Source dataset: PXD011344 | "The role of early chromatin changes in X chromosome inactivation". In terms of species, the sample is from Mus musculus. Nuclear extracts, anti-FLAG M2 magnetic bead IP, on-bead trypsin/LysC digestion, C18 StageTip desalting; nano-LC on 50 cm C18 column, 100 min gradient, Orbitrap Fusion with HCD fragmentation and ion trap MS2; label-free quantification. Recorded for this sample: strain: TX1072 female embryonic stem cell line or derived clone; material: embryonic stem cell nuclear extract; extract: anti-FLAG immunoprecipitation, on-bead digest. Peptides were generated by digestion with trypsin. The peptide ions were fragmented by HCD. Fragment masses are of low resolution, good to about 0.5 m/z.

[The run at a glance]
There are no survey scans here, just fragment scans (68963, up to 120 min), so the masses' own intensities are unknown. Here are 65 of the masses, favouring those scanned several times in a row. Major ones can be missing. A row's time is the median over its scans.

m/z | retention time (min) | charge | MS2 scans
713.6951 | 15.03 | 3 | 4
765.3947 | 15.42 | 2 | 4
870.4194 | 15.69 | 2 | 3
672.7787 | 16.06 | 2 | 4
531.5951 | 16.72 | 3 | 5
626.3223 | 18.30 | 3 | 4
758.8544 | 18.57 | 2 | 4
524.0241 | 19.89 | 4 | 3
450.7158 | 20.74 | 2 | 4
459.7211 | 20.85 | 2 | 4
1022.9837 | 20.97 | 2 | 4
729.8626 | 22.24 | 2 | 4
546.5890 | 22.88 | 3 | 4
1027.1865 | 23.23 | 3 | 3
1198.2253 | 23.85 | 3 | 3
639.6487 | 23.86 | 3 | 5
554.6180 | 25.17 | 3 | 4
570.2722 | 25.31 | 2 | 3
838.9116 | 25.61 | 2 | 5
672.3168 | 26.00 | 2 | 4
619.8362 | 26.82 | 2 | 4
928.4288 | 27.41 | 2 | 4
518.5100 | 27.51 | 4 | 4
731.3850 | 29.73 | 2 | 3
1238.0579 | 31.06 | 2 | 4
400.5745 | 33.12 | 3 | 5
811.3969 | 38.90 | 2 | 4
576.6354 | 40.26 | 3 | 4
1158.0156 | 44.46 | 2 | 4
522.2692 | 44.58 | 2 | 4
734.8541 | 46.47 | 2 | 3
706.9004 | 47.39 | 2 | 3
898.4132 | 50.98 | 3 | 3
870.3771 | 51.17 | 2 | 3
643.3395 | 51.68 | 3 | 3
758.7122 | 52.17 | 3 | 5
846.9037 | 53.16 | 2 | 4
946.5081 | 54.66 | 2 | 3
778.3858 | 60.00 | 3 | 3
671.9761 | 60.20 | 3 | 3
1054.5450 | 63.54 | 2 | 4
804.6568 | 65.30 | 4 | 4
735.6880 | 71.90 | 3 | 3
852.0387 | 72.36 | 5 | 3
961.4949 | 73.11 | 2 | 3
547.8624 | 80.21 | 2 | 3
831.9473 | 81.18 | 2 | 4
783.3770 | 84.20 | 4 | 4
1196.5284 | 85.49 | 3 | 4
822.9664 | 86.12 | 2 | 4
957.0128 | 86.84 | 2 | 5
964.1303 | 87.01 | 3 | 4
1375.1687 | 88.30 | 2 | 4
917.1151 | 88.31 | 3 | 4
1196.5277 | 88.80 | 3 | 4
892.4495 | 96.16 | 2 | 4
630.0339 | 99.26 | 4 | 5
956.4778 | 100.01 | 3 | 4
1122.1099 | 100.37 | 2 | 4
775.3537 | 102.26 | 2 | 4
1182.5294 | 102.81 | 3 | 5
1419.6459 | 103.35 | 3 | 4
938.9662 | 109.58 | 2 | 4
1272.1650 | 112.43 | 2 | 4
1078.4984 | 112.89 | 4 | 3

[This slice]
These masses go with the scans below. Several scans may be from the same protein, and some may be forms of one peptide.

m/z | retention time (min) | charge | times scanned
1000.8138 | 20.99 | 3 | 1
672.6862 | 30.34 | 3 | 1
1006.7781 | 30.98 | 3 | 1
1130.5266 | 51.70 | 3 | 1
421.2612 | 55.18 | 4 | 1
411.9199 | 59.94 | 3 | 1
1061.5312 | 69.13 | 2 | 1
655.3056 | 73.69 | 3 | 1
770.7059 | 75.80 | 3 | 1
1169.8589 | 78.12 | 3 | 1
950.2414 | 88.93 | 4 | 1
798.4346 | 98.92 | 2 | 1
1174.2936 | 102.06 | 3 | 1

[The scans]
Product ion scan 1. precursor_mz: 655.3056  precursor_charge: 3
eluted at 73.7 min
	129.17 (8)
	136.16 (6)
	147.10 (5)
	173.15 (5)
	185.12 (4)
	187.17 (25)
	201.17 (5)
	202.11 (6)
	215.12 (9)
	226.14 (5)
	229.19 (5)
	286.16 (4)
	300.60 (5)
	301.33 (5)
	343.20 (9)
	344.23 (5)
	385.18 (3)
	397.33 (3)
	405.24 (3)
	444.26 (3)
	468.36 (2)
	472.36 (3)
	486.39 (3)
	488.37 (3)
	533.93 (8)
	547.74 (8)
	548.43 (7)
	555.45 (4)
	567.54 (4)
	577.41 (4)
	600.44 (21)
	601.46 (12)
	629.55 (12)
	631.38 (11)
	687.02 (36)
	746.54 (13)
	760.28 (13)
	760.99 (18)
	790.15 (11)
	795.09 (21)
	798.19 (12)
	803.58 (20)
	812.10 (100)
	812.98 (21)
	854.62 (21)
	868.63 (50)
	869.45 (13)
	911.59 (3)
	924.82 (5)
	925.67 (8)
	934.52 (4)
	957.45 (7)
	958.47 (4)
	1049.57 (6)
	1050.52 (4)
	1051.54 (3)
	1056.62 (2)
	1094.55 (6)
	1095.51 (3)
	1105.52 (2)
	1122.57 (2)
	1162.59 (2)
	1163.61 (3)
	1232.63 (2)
Fragment assignments: y2+ 229.19, b3+ 405.24, b5+ 631.38, b8+ 957.45, b9+ 1094.55, b9++ 547.74, b10++ 629.55, b11++ 687.02, b12++ 760.28, b13++ 812.10, b14++ 868.63, y15-H2O+++ 600.44, b2-H2O+ 286.16, imm. Y 136.16, b8+ 13C 958.47, b9+ 13C 1095.51
Best hit: FRTPEPDNHYDFCLIP
ID confidence: 99%

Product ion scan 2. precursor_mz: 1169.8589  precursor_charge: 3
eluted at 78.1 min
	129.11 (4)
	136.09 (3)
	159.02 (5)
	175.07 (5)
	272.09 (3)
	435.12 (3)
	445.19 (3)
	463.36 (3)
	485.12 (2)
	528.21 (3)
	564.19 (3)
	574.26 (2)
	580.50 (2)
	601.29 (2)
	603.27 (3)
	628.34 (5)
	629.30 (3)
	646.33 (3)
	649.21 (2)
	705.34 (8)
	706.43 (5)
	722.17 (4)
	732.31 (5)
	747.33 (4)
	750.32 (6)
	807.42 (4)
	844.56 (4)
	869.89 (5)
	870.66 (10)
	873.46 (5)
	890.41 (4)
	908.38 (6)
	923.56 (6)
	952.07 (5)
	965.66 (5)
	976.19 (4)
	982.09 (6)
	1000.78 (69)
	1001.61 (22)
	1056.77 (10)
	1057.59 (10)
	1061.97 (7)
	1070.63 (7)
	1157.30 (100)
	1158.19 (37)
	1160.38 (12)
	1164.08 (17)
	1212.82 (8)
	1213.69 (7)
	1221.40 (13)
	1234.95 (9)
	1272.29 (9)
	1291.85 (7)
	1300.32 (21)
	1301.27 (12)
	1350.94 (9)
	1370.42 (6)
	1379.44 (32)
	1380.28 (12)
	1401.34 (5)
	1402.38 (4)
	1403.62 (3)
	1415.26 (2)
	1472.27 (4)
Fragment assignments: y1+ 175.07, y7+ 705.34, y12++ 646.33, y17++ 923.56, y18++ 952.07, y19++ 1000.78, y20++ 1056.77, y22++ 1157.30, y23++ 1221.40, y24++ 1272.29, y26++ 1350.94, y27++ 1379.44, b4+ 435.12, b5+ 564.19, b6+ 750.32, b7+ 807.42, b8+ 908.38, y23-H2O++ 1212.82, b6-H2O+ 732.31, parent-H2O+++ 1164.08, imm. W 159.02
Best hit: TSMDEWGTGTQ[Deamidated]PCLPGPQESLRPMSDTGGAPFR
ID confidence: 55%
Other candidates: TSMDEWGTGTQPCLPGPQ[Deamidated]ESLRPMSDTGGAPFR, probability 20%; TSMDEWGTGTQPCLPGPQESLRPMSDTGGAPFR at M+1, probability 10%

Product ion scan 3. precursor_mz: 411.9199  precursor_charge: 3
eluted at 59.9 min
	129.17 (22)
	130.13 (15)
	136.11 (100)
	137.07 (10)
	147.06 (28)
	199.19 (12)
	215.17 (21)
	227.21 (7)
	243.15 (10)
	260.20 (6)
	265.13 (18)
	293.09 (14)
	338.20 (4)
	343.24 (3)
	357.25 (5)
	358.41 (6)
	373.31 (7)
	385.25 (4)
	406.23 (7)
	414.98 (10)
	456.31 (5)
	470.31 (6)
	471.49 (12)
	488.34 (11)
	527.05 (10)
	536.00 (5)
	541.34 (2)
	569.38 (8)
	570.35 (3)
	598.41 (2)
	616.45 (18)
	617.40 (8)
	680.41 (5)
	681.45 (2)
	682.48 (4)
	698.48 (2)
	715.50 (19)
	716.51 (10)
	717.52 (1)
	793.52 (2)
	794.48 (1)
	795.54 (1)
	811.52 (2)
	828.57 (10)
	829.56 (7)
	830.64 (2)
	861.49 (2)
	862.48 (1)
Fragment assignments: y1+ 147.06, y2+ 260.20, y3+ 373.31, y4+ 488.34, y5+ 616.45, y6+ 715.50, y6++ 358.41, y7+ 828.57, y7++ 414.98, y8++ 471.49, b2+ 293.09, b3+ 406.23, b7+ 861.49, y1-H2O+ 129.17, y2-NH3+ 243.15, y4-H2O+ 470.31, y5-H2O+ 598.41, y6-NH3+ 698.48, y7-NH3+ 811.52, y9-H2O++ 527.05, a2+ 265.13, imm. Y 136.11, y5+ 13C 617.40, y6+ 13C 716.51, b7+ 13C 862.48
Best hit: YELLVKDLLK
ID confidence: 99%

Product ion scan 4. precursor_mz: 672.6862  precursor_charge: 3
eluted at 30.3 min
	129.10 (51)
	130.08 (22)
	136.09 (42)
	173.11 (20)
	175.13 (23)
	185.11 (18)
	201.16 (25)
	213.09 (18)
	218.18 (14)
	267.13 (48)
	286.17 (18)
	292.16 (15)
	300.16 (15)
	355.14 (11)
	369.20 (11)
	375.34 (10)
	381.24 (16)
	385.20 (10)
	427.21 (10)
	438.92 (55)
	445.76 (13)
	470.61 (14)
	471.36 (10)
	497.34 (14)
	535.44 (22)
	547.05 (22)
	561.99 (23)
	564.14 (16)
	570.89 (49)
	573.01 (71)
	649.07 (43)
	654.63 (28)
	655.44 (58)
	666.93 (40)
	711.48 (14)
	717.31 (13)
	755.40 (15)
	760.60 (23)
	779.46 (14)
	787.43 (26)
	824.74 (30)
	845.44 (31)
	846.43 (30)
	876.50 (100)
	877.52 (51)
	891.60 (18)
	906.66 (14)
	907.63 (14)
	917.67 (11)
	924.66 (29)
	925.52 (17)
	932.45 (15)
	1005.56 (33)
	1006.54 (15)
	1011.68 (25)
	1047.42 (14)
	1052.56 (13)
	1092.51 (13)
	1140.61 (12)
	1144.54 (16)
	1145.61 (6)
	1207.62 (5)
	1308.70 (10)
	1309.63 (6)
Fragment assignments: y1+ 175.13, y3+ 375.34, y6+ 779.46, y7+ 876.50, y7++ 438.92, y8+ 1005.56, y13++ 760.60, y14++ 824.74, y16++ 924.66, y17+++ 649.07, b4+ 369.20, b5+ 497.34, b10+ 1011.68, b11+ 1140.61, b11++ 570.89, b11-H2O++ 561.99, parent-H2O+++ 666.93, y7+ 13C 877.52, y8+ 13C 1006.54
Best hit: APSLKEAEGKEPEQFLSR
ID confidence: 99%

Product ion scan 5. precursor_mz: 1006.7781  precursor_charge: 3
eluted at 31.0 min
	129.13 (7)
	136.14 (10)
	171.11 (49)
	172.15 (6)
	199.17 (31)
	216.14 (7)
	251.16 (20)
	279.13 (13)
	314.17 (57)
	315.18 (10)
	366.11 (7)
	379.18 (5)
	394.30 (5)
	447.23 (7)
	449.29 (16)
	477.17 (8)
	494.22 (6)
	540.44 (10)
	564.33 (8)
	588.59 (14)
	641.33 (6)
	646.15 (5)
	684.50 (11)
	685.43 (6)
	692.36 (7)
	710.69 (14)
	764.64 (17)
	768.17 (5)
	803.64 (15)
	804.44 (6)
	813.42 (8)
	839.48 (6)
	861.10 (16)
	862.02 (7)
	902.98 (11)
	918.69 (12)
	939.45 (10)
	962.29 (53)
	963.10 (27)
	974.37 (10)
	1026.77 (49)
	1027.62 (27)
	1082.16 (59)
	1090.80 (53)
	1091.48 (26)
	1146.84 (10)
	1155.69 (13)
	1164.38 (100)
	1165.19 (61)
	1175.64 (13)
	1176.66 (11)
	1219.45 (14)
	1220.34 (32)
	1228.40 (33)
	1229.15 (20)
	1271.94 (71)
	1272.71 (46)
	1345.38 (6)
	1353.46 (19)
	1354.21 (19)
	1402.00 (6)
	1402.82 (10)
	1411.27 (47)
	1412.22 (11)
Fragment assignments: y5+ 540.44, y7+ 684.50, y11+ 1175.64, y11++ 588.59, y12++ 646.15, y13++ 710.69, y14++ 768.17, y15++ 803.64, y16++ 861.10, y17++ 918.69, y18++ 962.29, y19++ 1026.77, y20++ 1090.80, y21++ 1164.38, y22++ 1228.40, y23++ 1271.94, y24++ 1353.46, b2+ 199.17, b3+ 314.17, b4+ 477.17, b5+ 564.33, b6+ 692.36, b7+ 839.48, y1-H2O+ 129.13, a2+ 171.11, a4+ 449.29, a8+ 939.45, imm. Y 136.14, y7+ 13C 685.43, y11+ 13C 1176.66
Best hit: VVDYSQFQESDDADEDYGRDSGPPAKK
ID confidence: 99%

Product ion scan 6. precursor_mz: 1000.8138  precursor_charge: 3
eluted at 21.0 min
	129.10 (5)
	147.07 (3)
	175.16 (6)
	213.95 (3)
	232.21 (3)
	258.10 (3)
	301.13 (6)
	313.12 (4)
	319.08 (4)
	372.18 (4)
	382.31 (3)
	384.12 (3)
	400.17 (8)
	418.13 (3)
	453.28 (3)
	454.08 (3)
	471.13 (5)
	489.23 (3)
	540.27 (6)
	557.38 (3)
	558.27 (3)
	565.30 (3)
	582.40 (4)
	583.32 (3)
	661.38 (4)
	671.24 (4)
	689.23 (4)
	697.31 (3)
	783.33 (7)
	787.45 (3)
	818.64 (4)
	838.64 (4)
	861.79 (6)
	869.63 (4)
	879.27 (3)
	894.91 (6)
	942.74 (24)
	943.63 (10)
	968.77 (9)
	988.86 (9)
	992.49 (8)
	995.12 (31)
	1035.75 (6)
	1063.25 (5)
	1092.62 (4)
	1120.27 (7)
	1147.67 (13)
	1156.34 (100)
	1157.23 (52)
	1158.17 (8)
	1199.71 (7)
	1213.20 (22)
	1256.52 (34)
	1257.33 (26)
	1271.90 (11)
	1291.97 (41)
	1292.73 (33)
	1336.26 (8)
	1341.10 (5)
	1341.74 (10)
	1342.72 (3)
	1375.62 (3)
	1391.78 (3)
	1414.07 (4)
Fragment assignments: y5+ 565.30, y9+ 1035.75, y17++ 942.74, y21++ 1156.34, y22++ 1213.20, y23++ 1256.52, y24++ 1291.97, y25++ 1341.74, b2+ 175.16, b3+ 232.21, b4+ 319.08, b6+ 489.23, b8+ 689.23, y1-H2O+ 129.10, b4-H2O+ 301.13, b5-H2O+ 400.17, b6-H2O+ 471.13, b7-H2O+ 558.27, b8-H2O+ 671.24, y10-NH3+ or y21-H2O++ 1147.67, parent-H2O+++ 995.12
Best hit: SSGSVASLPQ[Deamidated]SDRSSSSSQESLNRPFSSK
ID confidence: 75%

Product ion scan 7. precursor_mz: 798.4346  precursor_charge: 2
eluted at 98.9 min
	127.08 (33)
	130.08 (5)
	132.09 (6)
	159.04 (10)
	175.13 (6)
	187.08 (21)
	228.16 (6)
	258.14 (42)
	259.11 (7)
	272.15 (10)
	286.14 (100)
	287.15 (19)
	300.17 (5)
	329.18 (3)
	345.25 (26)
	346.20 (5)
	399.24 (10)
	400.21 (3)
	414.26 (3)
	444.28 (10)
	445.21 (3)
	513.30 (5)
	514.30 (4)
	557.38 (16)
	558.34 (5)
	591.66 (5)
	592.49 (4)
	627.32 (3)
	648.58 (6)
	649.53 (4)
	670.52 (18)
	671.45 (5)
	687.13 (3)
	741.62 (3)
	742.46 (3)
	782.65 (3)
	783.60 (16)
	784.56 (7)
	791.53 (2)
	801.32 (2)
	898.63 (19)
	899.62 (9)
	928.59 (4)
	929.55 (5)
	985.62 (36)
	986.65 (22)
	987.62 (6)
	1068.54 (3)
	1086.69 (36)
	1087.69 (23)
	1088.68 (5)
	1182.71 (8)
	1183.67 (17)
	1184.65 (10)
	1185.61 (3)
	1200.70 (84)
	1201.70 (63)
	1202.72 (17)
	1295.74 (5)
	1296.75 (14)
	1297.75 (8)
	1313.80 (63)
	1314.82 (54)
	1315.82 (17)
Fragment assignments: y1+ 175.13, y12+ 1296.75, b2+ 187.08, b3+ 300.17, b7+ 782.65, a2+ 159.04, y2+ or a3+ 272.15, y12+ 13C 1297.75
Best hit: EGLRRGLPSSSPSPR
ID confidence: 70%

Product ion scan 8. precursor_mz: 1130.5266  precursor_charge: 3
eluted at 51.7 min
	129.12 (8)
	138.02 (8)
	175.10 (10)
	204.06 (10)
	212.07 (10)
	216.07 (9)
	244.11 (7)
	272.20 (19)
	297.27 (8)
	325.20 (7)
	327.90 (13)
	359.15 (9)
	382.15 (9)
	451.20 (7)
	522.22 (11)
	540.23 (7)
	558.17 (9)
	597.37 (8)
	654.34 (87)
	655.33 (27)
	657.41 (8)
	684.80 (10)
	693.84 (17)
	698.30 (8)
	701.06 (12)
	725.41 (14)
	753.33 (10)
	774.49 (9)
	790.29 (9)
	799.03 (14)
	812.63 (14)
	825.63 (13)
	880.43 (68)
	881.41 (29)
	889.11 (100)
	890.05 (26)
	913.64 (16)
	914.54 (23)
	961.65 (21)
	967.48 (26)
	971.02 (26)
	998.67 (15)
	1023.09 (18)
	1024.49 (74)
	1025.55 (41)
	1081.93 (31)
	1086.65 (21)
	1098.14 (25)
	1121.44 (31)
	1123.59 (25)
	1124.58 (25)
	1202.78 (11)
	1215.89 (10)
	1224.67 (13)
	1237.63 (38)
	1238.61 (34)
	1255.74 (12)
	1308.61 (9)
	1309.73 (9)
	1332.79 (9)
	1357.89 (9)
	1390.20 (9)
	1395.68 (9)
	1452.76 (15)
Fragment assignments: y1+ 175.10, y2+ 272.20, y3+ 359.15, y6+ 654.34, y6++ 327.90, y8+ 880.43, y9+ 967.48, y10+ 1024.49, y11+ 1123.59, y13+ 1237.63, y14+ 1308.61, y15+ 1395.68, y15++ 698.30, y16+ 1452.76, y20++ 889.11, b2+ 216.07, b7+ 725.41, b13++ 693.84, b27++ 1255.74, y5-NH3+ 540.23, y17-H2O++ 774.49, y6+ 13C 655.33, y8+ 13C 881.41, y10+ 13C 1025.55, y13+ 13C 1238.61, y14+ 13C 1309.73
Best hit: SQLVHGCSQDSDELNPGGLGSAGGVGSPEPPTSPR
ID confidence: 99%

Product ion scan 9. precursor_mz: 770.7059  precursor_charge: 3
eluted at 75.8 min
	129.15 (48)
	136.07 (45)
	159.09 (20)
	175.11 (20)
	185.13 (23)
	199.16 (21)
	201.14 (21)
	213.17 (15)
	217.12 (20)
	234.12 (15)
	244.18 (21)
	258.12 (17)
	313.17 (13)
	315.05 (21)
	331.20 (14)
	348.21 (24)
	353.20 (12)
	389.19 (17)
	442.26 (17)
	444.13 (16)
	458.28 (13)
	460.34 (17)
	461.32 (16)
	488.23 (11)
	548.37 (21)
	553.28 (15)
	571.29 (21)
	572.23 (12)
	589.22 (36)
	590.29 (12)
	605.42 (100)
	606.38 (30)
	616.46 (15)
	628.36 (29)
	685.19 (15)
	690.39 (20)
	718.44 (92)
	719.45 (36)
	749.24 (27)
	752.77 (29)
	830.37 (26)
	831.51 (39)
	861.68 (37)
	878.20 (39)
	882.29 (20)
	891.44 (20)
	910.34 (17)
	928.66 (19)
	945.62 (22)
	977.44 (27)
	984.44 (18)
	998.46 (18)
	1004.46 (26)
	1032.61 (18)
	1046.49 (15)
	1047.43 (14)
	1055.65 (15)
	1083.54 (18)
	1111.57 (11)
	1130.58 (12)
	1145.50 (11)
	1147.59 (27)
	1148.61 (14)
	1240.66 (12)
Fragment assignments: y2+ 234.12, y3+ 348.21, y4+ 461.32, y5+ 548.37, y6+ 605.42, y7+ 718.44, y8+ 831.51, y9+ 945.62, y10+ 1032.61, y11+ 1147.59, y17++ 861.68, b3+ 244.18, b4+ 331.20, b5+ 460.34, b6+ 589.22, b9+ 830.37, b10+ 977.44, y1-H2O+ 129.15, y2-NH3+ 217.12, y11-NH3+ 1130.58, b4-H2O+ 313.17, b5-H2O+ 442.26, b6-H2O+ 571.29, b11-H2O+ 1046.49, b12-H2O+ 1145.50, b6+ 13C 590.29, y6+ 13C 606.38, y7+ 13C 719.45, y11+ 13C 1148.61
Best hit: AATSEEPSGFSVDSNLLGSLNSK
ID confidence: 99%

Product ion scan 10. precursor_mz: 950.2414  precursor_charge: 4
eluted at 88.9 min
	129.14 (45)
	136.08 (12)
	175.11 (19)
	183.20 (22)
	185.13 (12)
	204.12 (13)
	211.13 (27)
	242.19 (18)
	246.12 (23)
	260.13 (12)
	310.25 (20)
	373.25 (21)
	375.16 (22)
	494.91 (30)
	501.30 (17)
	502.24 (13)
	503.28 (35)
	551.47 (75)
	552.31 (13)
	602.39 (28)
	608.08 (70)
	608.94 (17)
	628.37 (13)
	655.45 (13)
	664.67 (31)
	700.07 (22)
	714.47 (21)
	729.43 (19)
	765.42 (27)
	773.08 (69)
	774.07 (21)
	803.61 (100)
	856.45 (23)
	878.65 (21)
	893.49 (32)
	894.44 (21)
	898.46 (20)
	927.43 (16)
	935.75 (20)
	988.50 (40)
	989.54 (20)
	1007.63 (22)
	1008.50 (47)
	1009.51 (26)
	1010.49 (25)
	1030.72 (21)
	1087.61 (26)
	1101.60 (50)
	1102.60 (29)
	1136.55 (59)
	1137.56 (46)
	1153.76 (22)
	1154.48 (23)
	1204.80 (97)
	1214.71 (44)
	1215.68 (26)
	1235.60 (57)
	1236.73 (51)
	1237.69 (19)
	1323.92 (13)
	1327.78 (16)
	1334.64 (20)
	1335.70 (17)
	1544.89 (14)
Fragment assignments: y1+ 175.11, y2+ 246.12, y3+ 375.16, y4+ 503.28, y5+ 602.39, y6+ 765.42, y7+ 893.49, y8+ 1008.50, y9+ 1136.55, y10+ 1235.60, y11+ 1334.64, y13+ 1544.89, y13++ 773.08, y16++ 935.75, b3+ 260.13, b4+ 373.25, b5+ 501.30, b10+ 988.50, b10++ 494.91, b11+ 1101.60, b11++ 551.47, b12+ 1214.71, b12++ 608.08, b13+ 1327.78, b13++ 664.67, b14++ 700.07, b3-H2O+ or b5-H2O++ 242.19, imm. Y 136.08, y7+ 13C 894.44, b10+ 13C 989.54, y8+ 13C 1009.51, b11+ 13C 1102.60, y9+ 13C 1137.56, b12+ 13C 1215.68, y10+ 13C 1236.73, y11+ 13C 1335.70
Best hit: TSALKPSSSELLLAGSGAEEDPLPLVVQDQYVQEAR
ID confidence: 99%

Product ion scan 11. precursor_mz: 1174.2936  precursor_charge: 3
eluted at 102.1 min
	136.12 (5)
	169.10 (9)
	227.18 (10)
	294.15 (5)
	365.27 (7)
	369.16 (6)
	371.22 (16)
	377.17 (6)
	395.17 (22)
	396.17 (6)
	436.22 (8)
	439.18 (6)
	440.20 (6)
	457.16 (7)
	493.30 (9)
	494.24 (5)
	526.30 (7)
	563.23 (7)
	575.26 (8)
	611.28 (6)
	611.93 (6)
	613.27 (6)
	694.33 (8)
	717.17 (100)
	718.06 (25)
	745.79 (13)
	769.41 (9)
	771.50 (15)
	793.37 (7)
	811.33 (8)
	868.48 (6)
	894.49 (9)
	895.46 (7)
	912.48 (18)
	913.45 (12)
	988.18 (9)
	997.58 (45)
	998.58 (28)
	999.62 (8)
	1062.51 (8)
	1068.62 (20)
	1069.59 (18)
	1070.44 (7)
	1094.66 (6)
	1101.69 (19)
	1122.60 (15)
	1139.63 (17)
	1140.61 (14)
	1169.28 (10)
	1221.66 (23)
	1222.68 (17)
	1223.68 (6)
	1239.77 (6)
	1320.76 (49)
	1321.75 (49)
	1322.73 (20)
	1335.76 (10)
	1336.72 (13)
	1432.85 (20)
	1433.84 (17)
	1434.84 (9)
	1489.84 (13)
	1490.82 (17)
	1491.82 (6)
Fragment assignments: y3+ 371.22, y5+ 575.26, y7+ 771.50, y9+ 997.58, y10+ 1068.62, y11+ 1139.63, y13+ 1335.76, y14+ 1432.85, y14++ 717.17, y15+ 1489.84, y20++ 988.18, b4+ 395.17, b6+ 563.23, b8+ 811.33, b9+ 912.48, b11+ 1122.60, b12+ 1221.66, b12++ 611.28, b13+ 1320.76, b4-H2O+ 377.17, b8-H2O+ 793.37, b9-H2O+ 894.49, a11+ 1094.66, b4+ 13C 396.17, b9+ 13C 913.45, y9+ 13C 998.58, y11+ 13C 1140.61, b12+ 13C 1222.68, b13+ 13C 1321.75, y14+ 13C 1433.84
Best hit: HASVPATFTPIVVPEPAMSVGPPVAAPEPVGFPVR
ID confidence: 99%

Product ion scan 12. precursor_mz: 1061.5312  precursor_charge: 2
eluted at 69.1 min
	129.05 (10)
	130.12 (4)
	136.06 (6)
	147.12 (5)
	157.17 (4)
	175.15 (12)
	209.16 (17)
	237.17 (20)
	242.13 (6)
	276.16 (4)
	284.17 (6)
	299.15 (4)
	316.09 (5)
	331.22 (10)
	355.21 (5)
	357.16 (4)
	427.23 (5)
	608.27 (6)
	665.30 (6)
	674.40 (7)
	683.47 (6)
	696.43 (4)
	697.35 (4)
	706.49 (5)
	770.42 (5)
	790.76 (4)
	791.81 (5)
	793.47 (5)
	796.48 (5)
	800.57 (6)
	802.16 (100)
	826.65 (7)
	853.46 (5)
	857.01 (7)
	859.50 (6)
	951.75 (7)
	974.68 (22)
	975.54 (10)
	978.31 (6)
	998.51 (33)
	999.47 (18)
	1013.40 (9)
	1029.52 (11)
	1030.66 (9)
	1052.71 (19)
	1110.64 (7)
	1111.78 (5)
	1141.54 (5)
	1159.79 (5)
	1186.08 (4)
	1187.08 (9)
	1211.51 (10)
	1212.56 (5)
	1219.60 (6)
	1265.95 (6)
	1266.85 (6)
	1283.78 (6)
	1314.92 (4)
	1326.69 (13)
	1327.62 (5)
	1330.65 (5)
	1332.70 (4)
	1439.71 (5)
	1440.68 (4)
Fragment assignments: y1+ 175.15, y7+ 853.46, y9+ 1110.64, y10+ 1211.51, y11+ 1326.69, y12+ 1439.71, b2+ 237.17, b6+ 683.47, b7+ 796.48, b10+ 1141.54, b17++ 974.68, y1-H2O+ 157.17, b6-H2O+ 665.30, a2+ 209.16, parent-H2O++ 1052.71, imm. Y 136.06, y9+ 13C 1111.78, y10+ 13C 1212.56, y11+ 13C 1327.62, y12+ 13C 1440.68
Best hit: HVTMTLLDTEQSYVESLR
ID confidence: 90%

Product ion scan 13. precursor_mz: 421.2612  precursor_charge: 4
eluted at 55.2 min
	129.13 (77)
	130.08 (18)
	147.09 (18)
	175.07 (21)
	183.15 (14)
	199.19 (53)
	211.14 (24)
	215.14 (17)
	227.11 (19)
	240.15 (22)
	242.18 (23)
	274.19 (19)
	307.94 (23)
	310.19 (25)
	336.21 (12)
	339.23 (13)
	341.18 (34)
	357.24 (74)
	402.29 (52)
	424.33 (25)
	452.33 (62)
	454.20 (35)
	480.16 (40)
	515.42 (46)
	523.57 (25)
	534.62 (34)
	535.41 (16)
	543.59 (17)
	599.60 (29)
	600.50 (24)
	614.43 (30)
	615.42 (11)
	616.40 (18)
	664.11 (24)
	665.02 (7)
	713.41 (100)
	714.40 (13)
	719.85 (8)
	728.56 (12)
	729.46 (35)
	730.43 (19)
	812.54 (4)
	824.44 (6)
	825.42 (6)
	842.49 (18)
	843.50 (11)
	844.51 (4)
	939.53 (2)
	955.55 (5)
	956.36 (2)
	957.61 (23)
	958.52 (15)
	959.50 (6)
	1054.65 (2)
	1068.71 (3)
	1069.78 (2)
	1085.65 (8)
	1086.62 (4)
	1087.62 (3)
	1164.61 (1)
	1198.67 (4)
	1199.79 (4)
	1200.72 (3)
Fragment assignments: y1+ 175.07, y2+ 274.19, y3+ 402.29, y4+ 515.42, y5+ 614.43, y5++ 307.94, y6+ 729.46, y7+ 842.49, y8+ 957.61, y9+ 1085.65, y9++ 543.59, y10+ 1198.67, y11++ 664.11, y12++ 728.56, b2+ 227.11, b9+ 1068.71, y8-H2O+ 939.53, a2+ 199.19, a7+ 812.54, b9++ or y9-H2O++ 534.62, y5+ 13C 615.42, y6+ 13C 730.43, y7+ 13C 843.50, y8+ 13C 958.52, b9+ 13C 1069.78, y9+ 13C 1086.62
Best hit: LIEKLQDLDVIKVR
ID confidence: 99%

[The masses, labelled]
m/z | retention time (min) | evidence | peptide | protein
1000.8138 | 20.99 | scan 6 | SSGSVASLPQ[Deamidated]SDRSSSSSQESLNRPFSSK (uncertain) | Clasp2, if the peptide is right
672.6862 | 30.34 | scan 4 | APSLKEAEGKEPEQFLSR | Iqcb1
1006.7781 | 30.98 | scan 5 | VVDYSQFQESDDADEDYGRDSGPPAKK | Nucks1
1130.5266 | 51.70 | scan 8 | SQLVHGCSQDSDELNPGGLGSAGGVGSPEPPTSPR | Arhgef17
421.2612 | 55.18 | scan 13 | LIEKLQDLDVIKVR | Herc2
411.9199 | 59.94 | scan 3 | YELLVKDLLK | Arhgef17
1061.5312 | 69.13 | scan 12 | HVTMTLLDTEQSYVESLR | Arhgef17
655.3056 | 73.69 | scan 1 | FRTPEPDNHYDFCLIP | Bex4
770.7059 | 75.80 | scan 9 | AATSEEPSGFSVDSNLLGSLNSK | Arhgef17
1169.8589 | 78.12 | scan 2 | TSMDEWGTGTQ[Deamidated]PCLPGPQESLRPMSDTGGAPFR (modification uncertain) | Arhgef17
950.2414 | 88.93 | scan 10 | TSALKPSSSELLLAGSGAEEDPLPLVVQDQYVQEAR | Arhgef17
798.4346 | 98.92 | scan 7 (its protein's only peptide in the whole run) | EGLRRGLPSSSPSPR (uncertain) | Selenon, if the peptide is right (rests on one peptide)
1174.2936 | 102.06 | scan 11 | HASVPATFTPIVVPEPAMSVGPPVAAPEPVGFPVR | Arhgef17

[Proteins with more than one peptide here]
- Scans 2, 3, 8, 9, 10, 11 and 12: 7 peptides of Rho guanine nucleotide exchange factor 17 (Arhgef17, Q80U35). These scans cover residues 298-365, 553-588, 737-759, 951-985, 1062-1079 and 1209-1218 of its 2057 residues.